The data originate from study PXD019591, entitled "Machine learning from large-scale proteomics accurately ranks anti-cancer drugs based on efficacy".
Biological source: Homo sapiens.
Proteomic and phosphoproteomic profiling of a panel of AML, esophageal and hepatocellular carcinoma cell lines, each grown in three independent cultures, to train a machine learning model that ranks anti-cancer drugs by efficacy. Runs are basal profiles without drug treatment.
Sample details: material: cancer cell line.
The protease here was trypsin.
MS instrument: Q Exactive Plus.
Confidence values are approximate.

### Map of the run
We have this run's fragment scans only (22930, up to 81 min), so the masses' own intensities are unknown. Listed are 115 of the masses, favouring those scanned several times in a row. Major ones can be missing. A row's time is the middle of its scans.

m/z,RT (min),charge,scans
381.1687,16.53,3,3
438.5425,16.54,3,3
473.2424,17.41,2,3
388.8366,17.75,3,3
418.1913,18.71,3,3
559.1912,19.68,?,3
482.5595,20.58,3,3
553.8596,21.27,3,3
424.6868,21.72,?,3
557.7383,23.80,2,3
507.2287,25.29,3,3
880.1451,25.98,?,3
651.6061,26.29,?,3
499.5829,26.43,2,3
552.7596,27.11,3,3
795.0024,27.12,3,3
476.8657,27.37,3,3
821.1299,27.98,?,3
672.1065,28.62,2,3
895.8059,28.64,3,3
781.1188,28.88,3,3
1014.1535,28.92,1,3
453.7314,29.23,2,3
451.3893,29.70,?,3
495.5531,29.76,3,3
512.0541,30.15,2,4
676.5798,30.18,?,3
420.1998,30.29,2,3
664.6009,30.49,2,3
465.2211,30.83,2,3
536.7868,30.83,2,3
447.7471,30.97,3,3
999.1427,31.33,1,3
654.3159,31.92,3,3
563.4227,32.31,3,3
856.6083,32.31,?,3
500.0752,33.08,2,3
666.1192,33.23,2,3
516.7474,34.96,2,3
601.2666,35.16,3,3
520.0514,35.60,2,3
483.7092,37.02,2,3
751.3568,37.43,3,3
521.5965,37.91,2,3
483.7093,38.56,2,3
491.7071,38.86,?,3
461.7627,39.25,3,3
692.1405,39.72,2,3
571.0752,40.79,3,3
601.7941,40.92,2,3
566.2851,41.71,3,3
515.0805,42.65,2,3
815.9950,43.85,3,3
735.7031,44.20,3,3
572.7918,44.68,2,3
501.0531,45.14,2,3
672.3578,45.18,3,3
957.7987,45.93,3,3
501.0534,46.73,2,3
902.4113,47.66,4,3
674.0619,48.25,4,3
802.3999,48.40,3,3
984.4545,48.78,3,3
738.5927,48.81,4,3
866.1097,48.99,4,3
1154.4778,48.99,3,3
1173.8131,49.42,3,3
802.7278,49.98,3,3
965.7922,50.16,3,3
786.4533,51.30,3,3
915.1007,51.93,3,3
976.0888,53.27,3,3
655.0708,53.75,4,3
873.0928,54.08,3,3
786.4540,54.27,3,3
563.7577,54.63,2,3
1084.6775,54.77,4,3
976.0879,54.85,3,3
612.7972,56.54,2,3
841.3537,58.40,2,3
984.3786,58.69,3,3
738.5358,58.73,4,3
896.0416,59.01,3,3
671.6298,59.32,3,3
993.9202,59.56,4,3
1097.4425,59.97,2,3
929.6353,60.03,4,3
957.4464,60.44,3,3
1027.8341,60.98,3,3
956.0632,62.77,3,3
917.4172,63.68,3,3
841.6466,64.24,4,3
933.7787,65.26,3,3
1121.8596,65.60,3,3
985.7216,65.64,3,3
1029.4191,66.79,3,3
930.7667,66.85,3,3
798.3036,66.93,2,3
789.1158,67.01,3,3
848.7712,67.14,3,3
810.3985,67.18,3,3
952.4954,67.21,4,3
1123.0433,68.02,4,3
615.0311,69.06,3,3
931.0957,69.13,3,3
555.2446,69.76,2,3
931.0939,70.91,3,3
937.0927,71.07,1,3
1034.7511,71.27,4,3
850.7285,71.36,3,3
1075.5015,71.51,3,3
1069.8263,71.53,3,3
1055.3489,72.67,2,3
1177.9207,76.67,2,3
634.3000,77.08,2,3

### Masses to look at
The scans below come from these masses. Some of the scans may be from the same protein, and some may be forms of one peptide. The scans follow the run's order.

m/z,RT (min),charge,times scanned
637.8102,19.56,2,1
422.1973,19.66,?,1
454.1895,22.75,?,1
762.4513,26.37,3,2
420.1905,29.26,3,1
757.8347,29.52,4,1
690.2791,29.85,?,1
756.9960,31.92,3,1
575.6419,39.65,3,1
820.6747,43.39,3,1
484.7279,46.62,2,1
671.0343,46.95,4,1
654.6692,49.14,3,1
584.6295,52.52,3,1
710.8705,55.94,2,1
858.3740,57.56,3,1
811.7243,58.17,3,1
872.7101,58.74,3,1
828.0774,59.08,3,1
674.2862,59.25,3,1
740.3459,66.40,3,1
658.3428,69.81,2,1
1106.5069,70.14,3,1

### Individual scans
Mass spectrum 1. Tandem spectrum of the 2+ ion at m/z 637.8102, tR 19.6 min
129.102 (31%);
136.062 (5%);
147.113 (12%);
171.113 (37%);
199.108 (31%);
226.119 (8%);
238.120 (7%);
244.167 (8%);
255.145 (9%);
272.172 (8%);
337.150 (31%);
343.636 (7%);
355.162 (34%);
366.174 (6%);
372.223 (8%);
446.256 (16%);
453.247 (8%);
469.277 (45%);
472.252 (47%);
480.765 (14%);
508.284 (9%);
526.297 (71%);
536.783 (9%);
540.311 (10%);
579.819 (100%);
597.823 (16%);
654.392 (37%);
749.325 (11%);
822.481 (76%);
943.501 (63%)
Best hit: PTSS[Phospho]PAKGPPQK
ID confidence: 98%
Protein: Treacle protein (TCOF1, Q13428)
Fragment ions:
  129.102 y1-H2O
  147.113 y1
  171.113 a2
  199.108 b2
  226.119 int. PQ
  355.162 b4-H3PO4
  372.223 y3
  446.256 y9-H3PO4++
  469.277 y4
  526.297 y5
  654.392 y6
  749.325 b7
  822.481 y8

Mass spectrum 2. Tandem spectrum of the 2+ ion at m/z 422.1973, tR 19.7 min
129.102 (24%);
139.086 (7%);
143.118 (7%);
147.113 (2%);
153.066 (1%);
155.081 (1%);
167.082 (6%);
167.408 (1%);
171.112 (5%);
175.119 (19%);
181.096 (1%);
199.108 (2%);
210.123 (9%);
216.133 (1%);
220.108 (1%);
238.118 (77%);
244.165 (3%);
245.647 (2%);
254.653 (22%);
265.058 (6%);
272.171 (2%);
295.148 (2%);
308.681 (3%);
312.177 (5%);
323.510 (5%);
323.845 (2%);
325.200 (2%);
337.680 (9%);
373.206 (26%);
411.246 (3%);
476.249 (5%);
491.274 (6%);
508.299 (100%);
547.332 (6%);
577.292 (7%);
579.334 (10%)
Best hit: S[Phospho]PAPVHR
ID confidence: 99%
Protein: Eukaryotic translation initiation factor 4E transporter (EIF4ENIF1, Q9NRA8)
Fragment ions:
  167.082 b2-H3PO4
  175.119 y1
  238.118 b3-H3PO4
  254.653 y4++
  265.058 b2
  295.148 y2-NH3
  312.177 y2
  373.206 parent-H3PO4++
  411.246 y3
  491.274 y4-NH3
  508.299 y4
  579.334 y5

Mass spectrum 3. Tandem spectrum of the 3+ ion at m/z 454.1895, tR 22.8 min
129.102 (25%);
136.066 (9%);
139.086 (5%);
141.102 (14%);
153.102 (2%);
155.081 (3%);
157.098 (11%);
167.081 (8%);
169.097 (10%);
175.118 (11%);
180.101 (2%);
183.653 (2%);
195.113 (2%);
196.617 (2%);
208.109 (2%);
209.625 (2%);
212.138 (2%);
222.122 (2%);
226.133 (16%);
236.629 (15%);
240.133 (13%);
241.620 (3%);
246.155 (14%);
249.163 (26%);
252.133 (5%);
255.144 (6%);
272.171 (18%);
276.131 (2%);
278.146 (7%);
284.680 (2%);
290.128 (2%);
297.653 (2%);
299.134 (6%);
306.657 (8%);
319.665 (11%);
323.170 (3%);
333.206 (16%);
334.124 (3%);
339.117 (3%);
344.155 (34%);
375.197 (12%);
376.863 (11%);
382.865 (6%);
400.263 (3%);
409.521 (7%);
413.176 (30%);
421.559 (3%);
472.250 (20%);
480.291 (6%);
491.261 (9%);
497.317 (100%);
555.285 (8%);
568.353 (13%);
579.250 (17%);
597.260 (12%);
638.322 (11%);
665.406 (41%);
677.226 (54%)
Best hit: EKT[Phospho]PATT[Phospho]PEAR
ID confidence: 80%
Also possible: EKTPAT[Phospho]T[Phospho]PEAR (confidence 15%)
Too few site-determining ions to place the modification firmly.
Protein: THO complex subunit 2 (THOC2, Q8NI27)
Fragment ions, assuming the first:
  175.118 y1
  236.629 y4++
  240.133 b2-H2O
  246.155 y2
  278.146 y5-H3PO4++
  375.197 y3
  413.176 y7++
  472.250 y4
  555.285 y5-H3PO4

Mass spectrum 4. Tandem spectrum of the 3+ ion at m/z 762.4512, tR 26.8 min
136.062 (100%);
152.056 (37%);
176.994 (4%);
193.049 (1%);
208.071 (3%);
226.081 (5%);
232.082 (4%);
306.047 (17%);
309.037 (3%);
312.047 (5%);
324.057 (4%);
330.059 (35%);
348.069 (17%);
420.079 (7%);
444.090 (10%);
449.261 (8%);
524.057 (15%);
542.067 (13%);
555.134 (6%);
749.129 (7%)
Best hit: unidentified

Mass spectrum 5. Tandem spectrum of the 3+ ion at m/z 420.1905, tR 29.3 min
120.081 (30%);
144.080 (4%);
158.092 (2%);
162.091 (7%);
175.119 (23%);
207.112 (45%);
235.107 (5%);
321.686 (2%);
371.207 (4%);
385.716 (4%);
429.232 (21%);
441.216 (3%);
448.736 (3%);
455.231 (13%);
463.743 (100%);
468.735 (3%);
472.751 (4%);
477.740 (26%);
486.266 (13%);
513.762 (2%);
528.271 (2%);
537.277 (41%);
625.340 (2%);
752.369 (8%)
Best hit: SFS[Phospho]SQRPVDR
ID confidence: 98%
Protein: Protein PRRC2C (PRRC2C, Q9Y520)
Fragment ions:
  120.081 imm F
  158.092 y1-NH3
  175.119 y1
  207.112 a2
  235.107 b2
  321.686 y5++
  385.716 y6++
  429.232 y7++
  463.743 y8-H3PO4++
  486.266 y4
  537.277 y9-H3PO4++
  625.340 y5-NH3

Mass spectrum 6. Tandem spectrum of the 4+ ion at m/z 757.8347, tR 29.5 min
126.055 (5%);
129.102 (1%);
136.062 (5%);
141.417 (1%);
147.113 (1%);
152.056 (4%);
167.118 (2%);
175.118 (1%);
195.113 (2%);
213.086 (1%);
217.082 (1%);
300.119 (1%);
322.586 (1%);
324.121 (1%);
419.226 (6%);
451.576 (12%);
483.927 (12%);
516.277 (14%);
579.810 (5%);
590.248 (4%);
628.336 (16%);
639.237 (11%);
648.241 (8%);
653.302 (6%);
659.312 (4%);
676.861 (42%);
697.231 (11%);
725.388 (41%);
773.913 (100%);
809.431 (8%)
Best hit: [Gln->pyro-Glu]-QRS[Phospho]HSGTS[Phospho]PDNTAPPPPPPRPQPSHSR
ID confidence: 30%
Also possible: [Gln->pyro-Glu]-QRSHS[Phospho]GTS[Phospho]PDNTAPPPPPPRPQPSHSR (confidence 20%); [Gln->pyro-Glu]-QRSHSGT[Phospho]S[Phospho]PDNTAPPPPPPRPQPSHSR (confidence 10%); [Gln->pyro-Glu]-QRSHSGTS[Phospho]PDNT[Phospho]APPPPPPRPQPSHSR (confidence 5%); other (confidence 35%)
Too few site-determining ions to place the modification firmly.
Protein: RalBP1-associated Eps domain-containing protein 1 (REPS1, Q96D71), if the peptide is right
Fragment ions, assuming the first:
  167.118 int. PP-CO
  175.118 y1
  195.113 int. PP
  213.086 int. PD
  419.226 y11+++
  451.576 y12+++
  483.927 y13+++
  516.277 y14+++
  579.810 y10++
  628.336 y11++
  676.861 y12++
  697.231 b12-H2O++
  725.388 y13++
  773.913 y14++
  809.431 y15++

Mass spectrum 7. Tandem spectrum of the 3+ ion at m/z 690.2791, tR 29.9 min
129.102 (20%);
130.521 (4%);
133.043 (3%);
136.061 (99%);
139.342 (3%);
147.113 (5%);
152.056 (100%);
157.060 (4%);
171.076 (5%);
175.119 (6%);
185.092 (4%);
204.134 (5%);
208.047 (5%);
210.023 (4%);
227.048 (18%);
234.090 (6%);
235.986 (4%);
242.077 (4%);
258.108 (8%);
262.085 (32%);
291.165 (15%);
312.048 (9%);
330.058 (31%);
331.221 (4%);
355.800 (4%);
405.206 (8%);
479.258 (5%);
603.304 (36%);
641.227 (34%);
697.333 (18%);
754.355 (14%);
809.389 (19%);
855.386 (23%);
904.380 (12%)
Best hit: TC[Carbamidomethyl]SDGGPSSELAHS[Phospho]PTNSGK
ID confidence: 85%
Also possible: other (confidence 15%)
Protein: Inactive tyrosine-protein kinase PRAG1 (PRAG1, Q86YV5)
Fragment ions:
  129.102 y1-H2O
  133.043 imm C(cam)
  147.113 y1
  204.134 y2
  234.090 a2
  262.085 b2
  291.165 y3
  405.206 y4
  603.304 y6
  697.333 y14-H3PO4++
  754.355 y16-H3PO4++
  809.389 y8-H3PO4
  855.386 y18-H3PO4++
  904.380 y18++

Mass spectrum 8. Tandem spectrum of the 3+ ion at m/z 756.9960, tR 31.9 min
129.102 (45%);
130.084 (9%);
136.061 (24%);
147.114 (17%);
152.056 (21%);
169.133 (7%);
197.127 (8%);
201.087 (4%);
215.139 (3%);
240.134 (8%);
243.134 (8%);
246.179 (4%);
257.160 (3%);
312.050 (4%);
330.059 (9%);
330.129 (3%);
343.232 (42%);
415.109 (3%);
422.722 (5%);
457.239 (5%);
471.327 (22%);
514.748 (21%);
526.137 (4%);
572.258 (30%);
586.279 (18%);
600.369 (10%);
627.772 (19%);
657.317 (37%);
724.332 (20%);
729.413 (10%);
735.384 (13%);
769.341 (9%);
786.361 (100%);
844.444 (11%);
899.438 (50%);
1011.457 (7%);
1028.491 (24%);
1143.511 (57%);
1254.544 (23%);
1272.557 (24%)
Best hit: KGAAEEAELEDS[Phospho]DDEEKPVK
ID confidence: 99%
Protein: Tuftelin-interacting protein 11 (TFIP11, Q9UBB9)
Fragment ions:
  129.102 y1-H2O
  147.114 y1
  169.133 int. PV-CO
  197.127 int. PV
  201.087 int. AE
  215.139 int. EL-CO
  240.134 b3-NH3
  243.134 int. EL
  246.179 y2
  257.160 b3
  330.129 int. AEE
  343.232 y3
  422.722 y7++
  457.239 b5
  471.327 y4
  514.748 b10++
  572.258 b11++
  586.279 b6
  600.369 y5
  657.317 b7
  724.332 parent-H3PO4+++
  729.413 y6
  769.341 b8-NH3
  786.361 b8
  844.444 y7
  899.438 b9
  1011.457 b10-NH3
  1028.491 b10
  1143.511 b11
  1272.557 y11-H3PO4

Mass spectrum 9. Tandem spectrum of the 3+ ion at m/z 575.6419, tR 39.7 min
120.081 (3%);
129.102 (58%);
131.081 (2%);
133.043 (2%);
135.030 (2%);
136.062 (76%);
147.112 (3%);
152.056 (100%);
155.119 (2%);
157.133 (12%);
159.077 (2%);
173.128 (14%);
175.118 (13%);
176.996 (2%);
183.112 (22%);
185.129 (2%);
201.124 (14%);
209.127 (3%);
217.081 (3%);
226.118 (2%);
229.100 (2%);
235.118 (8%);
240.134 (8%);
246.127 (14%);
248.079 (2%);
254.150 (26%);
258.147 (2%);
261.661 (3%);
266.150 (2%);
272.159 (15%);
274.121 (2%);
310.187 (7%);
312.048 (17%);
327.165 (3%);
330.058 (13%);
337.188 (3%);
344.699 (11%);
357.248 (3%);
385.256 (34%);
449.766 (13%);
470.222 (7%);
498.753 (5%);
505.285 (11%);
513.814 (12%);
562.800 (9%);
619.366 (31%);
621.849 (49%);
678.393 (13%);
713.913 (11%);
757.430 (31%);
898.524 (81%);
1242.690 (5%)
Best hit: ISAISEKPLS[Phospho]PHPIR
ID confidence: 99%
Protein: Protein moonraker (KIAA0753, Q2KHM9)
Fragment ions:
  131.081 int. SA-CO
  157.133 int. AI-CO
  159.077 int. SA
  173.128 a2
  175.118 y1
  183.112 b2-H2O
  185.129 int. AI
  201.124 b2
  217.081 int. SE
  235.118 int. PH
  254.150 b3-H2O
  261.661 y4++
  272.159 b3
  310.187 y5++
  344.699 y6-H3PO4++
  385.256 y3
  449.766 y8-H3PO4++
  498.753 y8++
  505.285 y4-NH3
  513.814 y9-H3PO4++
  562.800 y9++
  619.366 y5
  621.849 b12-H3PO4++
  678.393 y12-H3PO4++
  713.913 y13-H3PO4++
  757.430 y14-H3PO4++
  898.524 y8-H3PO4
  1242.690 b12-H3PO4

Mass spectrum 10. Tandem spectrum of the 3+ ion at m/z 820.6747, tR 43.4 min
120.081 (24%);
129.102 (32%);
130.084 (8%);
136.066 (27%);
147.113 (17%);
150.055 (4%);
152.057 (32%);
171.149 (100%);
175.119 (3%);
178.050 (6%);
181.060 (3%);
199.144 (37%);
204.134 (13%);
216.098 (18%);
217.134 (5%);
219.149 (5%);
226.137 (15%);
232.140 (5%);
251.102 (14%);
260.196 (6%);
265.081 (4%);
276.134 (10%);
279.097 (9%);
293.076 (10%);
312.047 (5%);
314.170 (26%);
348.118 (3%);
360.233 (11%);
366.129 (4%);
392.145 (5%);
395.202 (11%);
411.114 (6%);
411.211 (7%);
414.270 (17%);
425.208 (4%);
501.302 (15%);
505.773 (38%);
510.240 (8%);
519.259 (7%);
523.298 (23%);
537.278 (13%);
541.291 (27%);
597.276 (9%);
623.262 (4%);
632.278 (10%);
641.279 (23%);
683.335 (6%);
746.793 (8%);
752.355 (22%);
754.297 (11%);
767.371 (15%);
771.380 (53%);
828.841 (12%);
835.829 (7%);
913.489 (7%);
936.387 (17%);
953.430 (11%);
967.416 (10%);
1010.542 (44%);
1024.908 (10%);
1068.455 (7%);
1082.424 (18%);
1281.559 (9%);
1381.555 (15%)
Best hit: no reliable match

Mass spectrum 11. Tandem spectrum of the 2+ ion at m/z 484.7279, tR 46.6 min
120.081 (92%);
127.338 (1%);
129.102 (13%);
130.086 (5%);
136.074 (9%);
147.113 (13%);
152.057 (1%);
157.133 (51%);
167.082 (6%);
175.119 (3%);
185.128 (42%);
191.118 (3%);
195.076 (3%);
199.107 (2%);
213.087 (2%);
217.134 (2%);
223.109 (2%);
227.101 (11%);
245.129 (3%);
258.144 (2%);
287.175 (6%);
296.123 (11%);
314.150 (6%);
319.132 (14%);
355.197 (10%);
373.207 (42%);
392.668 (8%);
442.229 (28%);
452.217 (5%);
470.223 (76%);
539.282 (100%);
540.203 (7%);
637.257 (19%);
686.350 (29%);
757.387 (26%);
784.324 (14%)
Best hit: LAFPS[Phospho]PEK
ID confidence: 99%
Protein: Ran GTPase-activating protein 1 (RANGAP1, P46060)
Fragment ions:
  120.081 imm F
  129.102 y1-H2O
  130.086 y1-NH3
  147.113 y1
  157.133 a2
  185.128 b2
  199.107 int. PE-CO
  217.134 int. FP-CO
  227.101 int. PE
  245.129 int. FP
  258.144 y2-H2O
  319.132 y5++
  355.197 y3-H2O
  373.207 y3
  392.668 y6++
  442.229 y4-H3PO4
  539.282 y5-H3PO4
  540.203 y4
  637.257 y5
  686.350 y6-H3PO4
  757.387 y7-H3PO4
  784.324 y6

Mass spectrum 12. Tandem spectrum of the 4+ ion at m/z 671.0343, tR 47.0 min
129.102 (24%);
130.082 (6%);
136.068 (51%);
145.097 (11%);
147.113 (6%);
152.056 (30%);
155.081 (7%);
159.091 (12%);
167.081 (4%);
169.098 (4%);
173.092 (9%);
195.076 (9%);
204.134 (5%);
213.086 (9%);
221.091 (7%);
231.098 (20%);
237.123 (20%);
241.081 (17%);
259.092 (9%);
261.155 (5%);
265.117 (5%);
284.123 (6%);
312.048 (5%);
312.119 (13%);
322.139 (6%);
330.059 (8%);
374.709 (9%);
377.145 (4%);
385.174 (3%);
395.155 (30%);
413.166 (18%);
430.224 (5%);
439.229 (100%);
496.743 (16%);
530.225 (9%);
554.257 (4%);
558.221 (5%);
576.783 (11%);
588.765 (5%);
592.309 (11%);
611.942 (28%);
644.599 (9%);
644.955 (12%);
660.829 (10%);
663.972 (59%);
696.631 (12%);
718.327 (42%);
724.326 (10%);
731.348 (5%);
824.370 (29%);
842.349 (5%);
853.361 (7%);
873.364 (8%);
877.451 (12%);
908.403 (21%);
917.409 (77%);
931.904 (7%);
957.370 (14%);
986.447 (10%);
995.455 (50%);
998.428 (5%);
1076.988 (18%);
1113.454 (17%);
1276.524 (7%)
Best hit: EEATYGVWAERDS[Phospho]DDERPSFGGK
ID confidence: 99%
Protein: Tuftelin-interacting protein 11 (TFIP11, Q9UBB9)
Fragment ions:
  129.102 y1-H2O
  145.097 int. AT-CO
  147.113 y1
  155.081 int. AT-H2O
  159.091 imm W
  173.092 int. AT
  204.134 y2
  221.091 int. YG
  231.098 a2
  237.123 int. TY-CO
  241.081 b2-H2O
  259.092 b2
  261.155 y3
  265.117 int. TY
  312.119 b3-H2O
  322.139 int. TYG
  374.709 y7++
  413.166 b4-H2O
  430.224 y8-H2O++
  439.229 y8++
  496.743 y9++
  554.257 y10++
  588.765 y11-H3PO4++
  592.309 y6
  644.599 y16+++
  696.631 y18+++
  724.326 y13-H3PO4++
  824.370 y15-H3PO4++
  873.364 y15++
  877.451 y8
  917.409 y16-H3PO4++
  995.455 y18-H3PO4++
  1076.988 y19-H3PO4++

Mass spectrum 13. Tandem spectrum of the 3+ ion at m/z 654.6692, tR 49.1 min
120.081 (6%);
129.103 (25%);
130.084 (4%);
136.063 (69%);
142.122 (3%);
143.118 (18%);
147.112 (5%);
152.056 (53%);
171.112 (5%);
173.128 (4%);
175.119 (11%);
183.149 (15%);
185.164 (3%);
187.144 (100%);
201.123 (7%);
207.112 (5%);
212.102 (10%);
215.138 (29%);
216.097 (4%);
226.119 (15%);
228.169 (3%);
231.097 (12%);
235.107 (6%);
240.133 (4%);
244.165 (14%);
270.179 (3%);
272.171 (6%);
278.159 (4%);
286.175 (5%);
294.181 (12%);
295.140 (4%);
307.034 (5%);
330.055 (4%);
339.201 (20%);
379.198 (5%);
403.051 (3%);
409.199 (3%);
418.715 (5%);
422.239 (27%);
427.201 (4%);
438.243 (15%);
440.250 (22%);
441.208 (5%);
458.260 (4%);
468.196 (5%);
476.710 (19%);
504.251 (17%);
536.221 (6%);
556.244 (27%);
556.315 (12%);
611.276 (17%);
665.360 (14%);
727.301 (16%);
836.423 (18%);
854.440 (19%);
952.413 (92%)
Best hit: TIAATPIQTLPQSQST[Phospho]PK
ID confidence: 45%
Also possible: TIAATPIQTLPQSQS[Phospho]TPK (confidence 35%); TIAATPIQTLPQS[Phospho]QSTPK (confidence 10%)
Too few site-determining ions to place the modification firmly.
Protein: POU domain, class 2, transcription factor 1 (POU2F1, P14859)
Fragment ions, assuming the first:
  129.103 y1-H2O
  130.084 y1-NH3
  147.112 y1
  187.144 a2
  215.138 b2
  216.097 int. QS
  226.119 int. PQ
  244.165 y2
  286.175 b3
  339.201 b4-H2O
  379.198 y7-H3PO4++
  440.250 b5-H2O
  441.208 int. PQSQ
  458.260 b5
  468.196 y8-NH3++
  476.710 y8++
  727.301 y6
  854.440 y8-H3PO4
  952.413 y8

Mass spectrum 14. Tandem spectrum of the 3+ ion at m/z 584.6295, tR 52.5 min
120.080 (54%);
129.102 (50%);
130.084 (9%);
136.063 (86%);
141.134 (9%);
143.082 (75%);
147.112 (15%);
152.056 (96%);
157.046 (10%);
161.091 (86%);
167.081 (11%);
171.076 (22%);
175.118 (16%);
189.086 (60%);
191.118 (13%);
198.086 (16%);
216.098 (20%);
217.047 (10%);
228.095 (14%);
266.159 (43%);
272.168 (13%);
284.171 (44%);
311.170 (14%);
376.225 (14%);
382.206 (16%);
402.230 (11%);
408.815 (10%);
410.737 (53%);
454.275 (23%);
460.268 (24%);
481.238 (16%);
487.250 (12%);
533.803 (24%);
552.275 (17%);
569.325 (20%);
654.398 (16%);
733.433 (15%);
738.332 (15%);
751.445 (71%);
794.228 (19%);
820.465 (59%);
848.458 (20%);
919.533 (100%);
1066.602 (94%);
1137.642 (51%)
Best hit: STGGTLAFVS[Phospho]PSLAVHK
ID confidence: 90%
Protein: Transcriptional repressor p66-alpha (GATAD2A, Q86YP4)
Fragment ions:
  120.080 imm F
  129.102 y1-H2O
  130.084 y1-NH3
  147.112 y1
  161.091 a2
  171.076 b2-H2O
  189.086 b2
  198.086 int. TGG-H2O
  216.098 int. TGG
  228.095 b3-H2O
  266.159 y2-H2O
  284.171 y2
  376.225 y7++
  410.737 y8-H3PO4++
  454.275 y4
  460.268 y9-H3PO4++
  533.803 y10-H3PO4++
  569.325 y11-H3PO4++
  654.398 y6
  733.433 y7-H2O
  751.445 y7
  820.465 y8-H3PO4
  919.533 y9-H3PO4
  1066.602 y10-H3PO4
  1137.642 y11-H3PO4

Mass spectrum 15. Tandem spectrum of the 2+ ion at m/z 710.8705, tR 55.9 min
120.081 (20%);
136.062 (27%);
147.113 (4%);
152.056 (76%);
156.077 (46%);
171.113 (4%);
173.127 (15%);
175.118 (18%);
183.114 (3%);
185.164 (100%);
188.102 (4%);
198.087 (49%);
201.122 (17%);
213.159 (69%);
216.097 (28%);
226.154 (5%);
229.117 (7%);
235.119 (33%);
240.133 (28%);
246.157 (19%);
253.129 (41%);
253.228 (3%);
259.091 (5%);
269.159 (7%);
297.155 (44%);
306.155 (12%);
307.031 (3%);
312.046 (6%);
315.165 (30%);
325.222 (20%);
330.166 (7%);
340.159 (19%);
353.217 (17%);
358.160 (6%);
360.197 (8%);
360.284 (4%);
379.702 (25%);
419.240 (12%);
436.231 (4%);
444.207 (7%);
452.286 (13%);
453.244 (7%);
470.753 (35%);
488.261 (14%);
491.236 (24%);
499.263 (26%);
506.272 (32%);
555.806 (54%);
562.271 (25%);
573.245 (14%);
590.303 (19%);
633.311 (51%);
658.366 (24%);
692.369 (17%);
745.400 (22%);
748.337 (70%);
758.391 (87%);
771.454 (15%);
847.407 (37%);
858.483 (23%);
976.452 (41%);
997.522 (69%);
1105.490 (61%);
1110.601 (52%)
Best hit: no reliable match

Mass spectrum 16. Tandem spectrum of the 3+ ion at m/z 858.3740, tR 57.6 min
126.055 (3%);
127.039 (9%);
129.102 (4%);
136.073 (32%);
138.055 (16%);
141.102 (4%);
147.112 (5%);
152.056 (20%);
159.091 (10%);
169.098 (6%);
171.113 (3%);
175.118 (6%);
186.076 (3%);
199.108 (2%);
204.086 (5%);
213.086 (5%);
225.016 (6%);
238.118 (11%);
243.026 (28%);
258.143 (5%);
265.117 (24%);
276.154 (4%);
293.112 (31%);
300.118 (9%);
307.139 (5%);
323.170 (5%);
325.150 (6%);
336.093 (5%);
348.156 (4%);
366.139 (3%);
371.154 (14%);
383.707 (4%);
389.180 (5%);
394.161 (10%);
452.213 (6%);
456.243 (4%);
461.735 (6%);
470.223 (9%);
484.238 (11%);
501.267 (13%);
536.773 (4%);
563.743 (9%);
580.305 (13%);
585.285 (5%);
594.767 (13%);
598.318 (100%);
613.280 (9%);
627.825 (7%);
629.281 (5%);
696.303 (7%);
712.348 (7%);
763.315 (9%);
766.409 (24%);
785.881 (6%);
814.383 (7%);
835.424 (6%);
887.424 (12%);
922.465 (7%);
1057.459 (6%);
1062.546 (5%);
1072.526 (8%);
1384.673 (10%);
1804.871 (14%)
Best hit: YETPSDAIEVIS[Phospho]PASS[Phospho]PAPPQEK
ID confidence: 90%
Protein: Nuclear receptor corepressor 1 (NCOR1, O75376)
Fragment ions:
  129.102 y1-H2O
  136.073 imm Y
  141.102 int. PA-CO
  147.112 y1
  169.098 int. PA
  171.113 int. TP-CO
  199.108 int. TP
  258.143 y2-H2O
  265.117 a2
  276.154 y2
  293.112 b2
  300.118 int. PSD
  323.170 int. PPQ
  336.093 int. S[Phospho]PA
  371.154 int. PSDA
  383.707 y7++
  394.161 b3
  452.213 int. PPQE
  461.735 y9-H3PO4++
  484.238 y4-NH3
  501.267 y4
  580.305 y5-H2O
  594.767 y11++
  598.318 y5
  613.280 int. PSDAIE
  629.281 y12-H3PO4++
  766.409 y7
  835.424 y8-H3PO4
  922.465 y9-H3PO4
  1384.673 b13-H3PO4

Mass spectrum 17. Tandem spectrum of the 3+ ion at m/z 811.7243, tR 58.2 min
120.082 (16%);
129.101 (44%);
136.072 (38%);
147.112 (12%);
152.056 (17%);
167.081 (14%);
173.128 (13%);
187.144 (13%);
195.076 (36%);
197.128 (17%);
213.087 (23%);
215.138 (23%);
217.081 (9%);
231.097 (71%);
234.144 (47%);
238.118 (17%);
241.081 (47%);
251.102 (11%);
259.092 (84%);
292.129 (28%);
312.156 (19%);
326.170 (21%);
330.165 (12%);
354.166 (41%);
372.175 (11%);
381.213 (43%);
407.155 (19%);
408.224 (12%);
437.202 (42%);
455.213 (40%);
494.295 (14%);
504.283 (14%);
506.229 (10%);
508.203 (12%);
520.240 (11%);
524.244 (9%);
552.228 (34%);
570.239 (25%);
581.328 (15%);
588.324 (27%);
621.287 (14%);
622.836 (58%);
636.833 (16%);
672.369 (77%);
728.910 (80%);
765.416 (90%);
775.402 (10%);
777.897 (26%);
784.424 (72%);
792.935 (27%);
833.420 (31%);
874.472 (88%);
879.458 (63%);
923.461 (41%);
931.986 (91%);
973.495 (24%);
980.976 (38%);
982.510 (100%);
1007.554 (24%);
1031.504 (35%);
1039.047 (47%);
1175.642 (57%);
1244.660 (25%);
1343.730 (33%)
Best hit: EELTDYQLVS[Phospho]PAKNPSSLFSK
ID confidence: 99%
Protein: ATP-dependent RNA helicase DDX24 (DDX24, Q9GZR7)
Fragment ions:
  120.082 imm F
  129.101 y1-H2O
  147.112 y1
  187.144 int. LT-CO
  197.128 int. LT-H2O
  215.138 int. LT
  217.081 int. TD
  231.097 a2
  234.144 y2
  241.081 b2-H2O
  259.092 b2
  292.129 int. YQ
  312.156 int. LTD-H2O
  326.170 y6-NH3++
  330.165 int. LTD
  354.166 b3-H2O
  372.175 b3
  381.213 y3
  407.155 int. DYQ
  455.213 b4-H2O
  494.295 y4
  504.283 y9++
  508.203 int. TDYQ
  520.240 int. DYQL
  570.239 b5-H2O
  581.328 y5
  588.324 y11++
  622.836 y12-H3PO4++
  672.369 y13-H3PO4++
  728.910 y14-H3PO4++
  765.416 y7
  777.897 y14++
  792.935 y15-H3PO4++
  833.420 y15-NH3++
  874.472 y16-H3PO4++
  879.458 y8
  923.461 y16++
  931.986 y17-H3PO4++
  980.976 y17++
  982.510 y18-H3PO4++
  1007.554 y9
  1031.504 y18++
  1039.047 y19-H3PO4++
  1175.642 y11
  1244.660 y12-H3PO4
  1343.730 y13-H3PO4

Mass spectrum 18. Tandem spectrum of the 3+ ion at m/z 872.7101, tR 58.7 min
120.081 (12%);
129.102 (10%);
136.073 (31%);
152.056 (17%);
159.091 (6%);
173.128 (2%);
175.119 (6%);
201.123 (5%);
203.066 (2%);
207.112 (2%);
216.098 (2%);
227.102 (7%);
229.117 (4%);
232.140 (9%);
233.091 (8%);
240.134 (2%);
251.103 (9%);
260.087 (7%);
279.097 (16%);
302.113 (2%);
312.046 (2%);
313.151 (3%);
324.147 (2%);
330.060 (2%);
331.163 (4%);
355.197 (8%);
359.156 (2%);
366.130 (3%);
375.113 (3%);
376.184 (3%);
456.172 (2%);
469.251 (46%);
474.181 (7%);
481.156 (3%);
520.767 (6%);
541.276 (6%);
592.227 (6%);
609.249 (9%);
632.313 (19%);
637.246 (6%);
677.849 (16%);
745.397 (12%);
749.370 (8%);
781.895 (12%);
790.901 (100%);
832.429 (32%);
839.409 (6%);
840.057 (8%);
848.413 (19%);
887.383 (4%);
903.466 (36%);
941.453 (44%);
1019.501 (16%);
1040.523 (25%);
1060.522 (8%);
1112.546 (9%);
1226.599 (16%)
Best hit: YDSDGVWDPEKWHASLYPAS[Phospho]GR
ID confidence: 98%
Protein: Eukaryotic translation initiation factor 4E transporter (EIF4ENIF1, Q9NRA8)
Fragment ions:
  159.091 imm W
  173.128 int. SL-CO
  175.119 y1
  201.123 int. SL
  203.066 int. DS
  227.102 int. PE
  232.140 y2
  251.103 a2
  260.087 int. SDG
  279.097 b2
  302.113 int. WD
  324.147 int. WH
  355.197 int. PEK
  359.156 int. SDGV
  366.130 b3
  375.113 int. DSDG
  469.251 y5-H3PO4
  481.156 b4
  520.767 y10-H3PO4++
  541.276 int. PEKW
  609.249 a6
  632.313 y6-H3PO4
  637.246 b6
  677.849 y12-H3PO4++
  745.397 y7-H3PO4
  749.370 int. PEKWHA
  790.901 y14-H3PO4++
  832.429 y8-H3PO4
  840.057 parent-H3PO4+++
  848.413 y15-H3PO4++
  887.383 b15++
  903.466 y9-H3PO4
  941.453 y16-H3PO4++
  1019.501 y18-H3PO4++
  1040.523 y10-H3PO4
  1226.599 y11-H3PO4

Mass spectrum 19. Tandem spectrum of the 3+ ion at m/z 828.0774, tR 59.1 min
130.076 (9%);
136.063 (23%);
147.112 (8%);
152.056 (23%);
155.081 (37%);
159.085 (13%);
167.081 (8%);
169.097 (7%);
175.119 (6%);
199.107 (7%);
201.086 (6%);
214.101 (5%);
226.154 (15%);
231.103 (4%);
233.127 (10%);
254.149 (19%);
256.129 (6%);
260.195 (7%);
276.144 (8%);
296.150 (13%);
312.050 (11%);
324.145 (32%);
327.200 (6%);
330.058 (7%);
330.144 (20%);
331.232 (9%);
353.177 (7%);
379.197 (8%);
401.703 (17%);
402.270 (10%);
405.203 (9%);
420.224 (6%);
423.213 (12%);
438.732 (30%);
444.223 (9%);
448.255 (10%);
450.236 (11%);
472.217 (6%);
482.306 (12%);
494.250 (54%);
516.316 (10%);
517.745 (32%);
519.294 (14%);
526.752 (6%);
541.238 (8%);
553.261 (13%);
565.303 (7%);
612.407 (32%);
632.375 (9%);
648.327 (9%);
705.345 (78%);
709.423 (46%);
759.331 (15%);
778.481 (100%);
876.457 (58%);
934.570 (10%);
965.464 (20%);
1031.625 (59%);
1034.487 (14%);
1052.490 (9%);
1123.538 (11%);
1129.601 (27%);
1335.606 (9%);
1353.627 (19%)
Best hit: HWVAPGGPYSAETPGVPS[Phospho]PIAALK
ID confidence: 99%
Protein: Interferon regulatory factor 2-binding protein 1 (IRF2BP1, Q8IU81)
Fragment ions:
  147.112 y1
  155.081 int. PG
  169.097 int. AP
  199.107 int. TP
  201.086 int. AE
  254.149 int. PGV
  256.129 int. TPG
  260.195 y2
  296.150 a2
  324.145 b2
  331.232 y3
  353.177 b7++
  401.703 b8++
  402.270 y4
  405.203 b3-H2O
  423.213 b3
  438.732 y8++
  472.217 int. PGGPY
  494.250 b4
  516.316 y11-H3PO4++
  517.745 b10-H2O++
  526.752 b10++
  553.261 b11-H2O++
  565.303 y11++
  612.407 y6
  648.327 b6
  705.345 b7
  778.481 y8-H3PO4
  876.457 y8
  934.570 y10-H3PO4
  965.464 b9
  1031.625 y11-H3PO4
  1034.487 b10-H2O
  1052.490 b10
  1123.538 b11
  1129.601 y11
  1335.606 b13-H2O
  1353.627 b13

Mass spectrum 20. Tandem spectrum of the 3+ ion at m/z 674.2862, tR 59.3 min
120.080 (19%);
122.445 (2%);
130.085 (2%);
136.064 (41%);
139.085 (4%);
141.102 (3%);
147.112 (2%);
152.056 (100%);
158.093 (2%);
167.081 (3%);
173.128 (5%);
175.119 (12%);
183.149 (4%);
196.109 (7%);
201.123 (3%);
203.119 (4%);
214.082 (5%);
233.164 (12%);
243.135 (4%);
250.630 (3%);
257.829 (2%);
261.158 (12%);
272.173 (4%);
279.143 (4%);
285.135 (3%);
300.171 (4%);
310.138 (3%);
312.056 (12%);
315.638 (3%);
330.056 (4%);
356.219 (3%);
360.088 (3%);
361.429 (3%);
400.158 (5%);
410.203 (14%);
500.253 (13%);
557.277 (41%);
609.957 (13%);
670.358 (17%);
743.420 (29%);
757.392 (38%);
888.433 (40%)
Best hit: SGS[Phospho]LT[Phospho]PTESIMSLGTHSR
ID confidence: 45%
Also possible: S[Phospho]GSLT[Phospho]PTESIMSLGTHSR (confidence 20%); SGS[Phospho]LTPTES[Phospho]IMSLGTHSR (confidence 5%); SGS[Phospho]LTPT[Phospho]ESIMSLGTHSR (confidence 5%); other (confidence 25%)
Too few site-determining ions to place the modification firmly.
Protein: Trafficking kinesin-binding protein 1 (TRAK1, Q9UPV9), if the peptide is right
Fragment ions, assuming the first:
  158.093 y1-NH3
  175.119 y1
  214.082 b3-H3PO4
  250.630 y4++
  279.143 y5++
  312.056 b3
  500.253 y4
  557.277 y5
  670.358 y6
  757.392 y7
  888.433 y8

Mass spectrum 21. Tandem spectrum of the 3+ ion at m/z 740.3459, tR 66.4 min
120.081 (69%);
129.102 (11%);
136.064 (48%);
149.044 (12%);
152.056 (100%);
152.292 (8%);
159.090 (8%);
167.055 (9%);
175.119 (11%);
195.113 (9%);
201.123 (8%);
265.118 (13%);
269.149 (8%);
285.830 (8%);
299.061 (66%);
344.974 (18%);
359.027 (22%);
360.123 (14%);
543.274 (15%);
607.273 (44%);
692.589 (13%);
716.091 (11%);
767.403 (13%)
Best hit: no peptide assigned

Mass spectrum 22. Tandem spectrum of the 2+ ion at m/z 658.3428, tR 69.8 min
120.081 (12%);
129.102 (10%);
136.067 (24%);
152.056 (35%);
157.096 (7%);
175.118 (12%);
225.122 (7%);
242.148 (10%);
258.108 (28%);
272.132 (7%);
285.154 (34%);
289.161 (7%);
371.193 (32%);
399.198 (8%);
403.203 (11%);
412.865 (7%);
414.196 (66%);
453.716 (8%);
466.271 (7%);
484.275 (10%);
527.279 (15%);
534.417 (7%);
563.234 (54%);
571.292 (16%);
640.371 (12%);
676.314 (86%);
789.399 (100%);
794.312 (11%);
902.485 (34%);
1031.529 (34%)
Best hit: [Carbamyl]-LQELLLC[Carbamidomethyl]NNR
ID confidence: 90%
Protein: Geranylgeranyl transferase type-2 subunit alpha (RABGGTA, Q92696)
Fragment ions:
  129.102 a1
  157.096 b1
  175.118 y1
  258.108 int. QE
  272.132 y2-NH3
  285.154 b2
  289.161 y2
  371.193 int. QEL
  403.203 y3
  414.196 b3
  484.275 int. QELL
  527.279 b4
  563.234 y4
  571.292 y9-H2O++
  640.371 b5
  676.314 y5
  789.399 y6
  902.485 y7
  1031.529 y8

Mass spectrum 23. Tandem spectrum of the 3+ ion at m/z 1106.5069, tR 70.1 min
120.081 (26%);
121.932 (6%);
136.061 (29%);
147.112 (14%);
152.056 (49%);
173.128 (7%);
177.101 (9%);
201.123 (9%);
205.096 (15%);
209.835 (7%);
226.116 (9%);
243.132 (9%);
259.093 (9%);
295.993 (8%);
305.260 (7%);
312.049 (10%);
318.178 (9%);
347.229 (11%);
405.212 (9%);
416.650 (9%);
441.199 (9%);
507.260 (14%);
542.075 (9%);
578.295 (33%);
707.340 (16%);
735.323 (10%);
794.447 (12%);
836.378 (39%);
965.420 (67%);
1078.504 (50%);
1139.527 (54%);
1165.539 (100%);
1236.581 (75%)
Best hit: GFLSSGGS[Phospho]PLRPANASLEEMASLEEEAC[Carbamidomethyl]SLK
ID confidence: 65%
Also possible: GFLSS[Phospho]GGSPLRPANASLEEMASLEEEAC[Carbamidomethyl]SLK (confidence 10%); GFLSSGGSPLRPANAS[Phospho]LEEMASLEEEAC[Carbamidomethyl]SLK (confidence 10%); other (confidence 15%)
Too few site-determining ions to place the modification firmly.
Protein: 3'-5' RNA nuclease TATDN2 (TATDN2, Q93075)
Fragment ions, assuming the first:
  120.081 imm F
  147.112 y1
  173.128 int. LS-CO
  177.101 a2
  201.123 int. LS
  205.096 b2
  243.132 int. LE
  259.093 int. EE
  318.178 b3
  347.229 y3
  405.212 b4
  507.260 y4
  578.295 y5
  707.340 y6
  836.378 y7
  965.420 y8
  1078.504 y9
  1139.527 b11
  1165.539 y10
  1236.581 b12

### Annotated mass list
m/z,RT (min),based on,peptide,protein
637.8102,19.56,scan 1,PTSS[Phospho]PAKGPPQK,TCOF1
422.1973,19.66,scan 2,S[Phospho]PAPVHR,EIF4ENIF1
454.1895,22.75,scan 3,EKT[Phospho]PATT[Phospho]PEAR (site uncertain),THOC2
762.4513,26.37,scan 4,unknown,-
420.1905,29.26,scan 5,SFS[Phospho]SQRPVDR,PRRC2C
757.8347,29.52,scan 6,[Gln->pyro-Glu]-QRS[Phospho]HSGTS[Phospho]PDNTAPPPPPPRPQPSHSR (only a guess),"REPS1, if the peptide is right"
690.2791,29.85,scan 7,TC[Carbamidomethyl]SDGGPSSELAHS[Phospho]PTNSGK,PRAG1
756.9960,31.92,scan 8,KGAAEEAELEDS[Phospho]DDEEKPVK,TFIP11
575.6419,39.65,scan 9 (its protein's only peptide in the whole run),ISAISEKPLS[Phospho]PHPIR,KIAA0753 (rests on one peptide)
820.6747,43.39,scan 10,unknown,-
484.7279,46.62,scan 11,LAFPS[Phospho]PEK,RANGAP1
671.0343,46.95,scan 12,EEATYGVWAERDS[Phospho]DDERPSFGGK,TFIP11
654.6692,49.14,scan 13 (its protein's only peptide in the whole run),TIAATPIQTLPQSQST[Phospho]PK (site uncertain),POU2F1 (rests on one peptide)
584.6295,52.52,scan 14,STGGTLAFVS[Phospho]PSLAVHK,GATAD2A
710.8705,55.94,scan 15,unknown,-
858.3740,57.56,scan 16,YETPSDAIEVIS[Phospho]PASS[Phospho]PAPPQEK,NCOR1
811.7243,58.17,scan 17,EELTDYQLVS[Phospho]PAKNPSSLFSK,DDX24
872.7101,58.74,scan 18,YDSDGVWDPEKWHASLYPAS[Phospho]GR,EIF4ENIF1
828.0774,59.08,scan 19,HWVAPGGPYSAETPGVPS[Phospho]PIAALK,IRF2BP1
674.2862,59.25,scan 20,SGS[Phospho]LT[Phospho]PTESIMSLGTHSR (only a guess),"TRAK1, if the peptide is right"
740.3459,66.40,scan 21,unknown,-
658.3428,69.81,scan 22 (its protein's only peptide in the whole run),[Carbamyl]-LQELLLC[Carbamidomethyl]NNR,RABGGTA (rests on one peptide)
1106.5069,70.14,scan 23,GFLSSGGS[Phospho]PLRPANASLEEMASLEEEAC[Carbamidomethyl]SLK (site uncertain),TATDN2

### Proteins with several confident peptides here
- Scans 2 and 18: 2 peptides of Eukaryotic translation initiation factor 4E transporter (EIF4ENIF1, Q9NRA8). These scans cover residues 55-76 and 670-676 of its 985 residues.
- Scans 8 and 12: 2 peptides of Tuftelin-interacting protein 11 (TFIP11, Q9UBB9). These scans cover residues 47-69 and 87-106 of its 837 residues.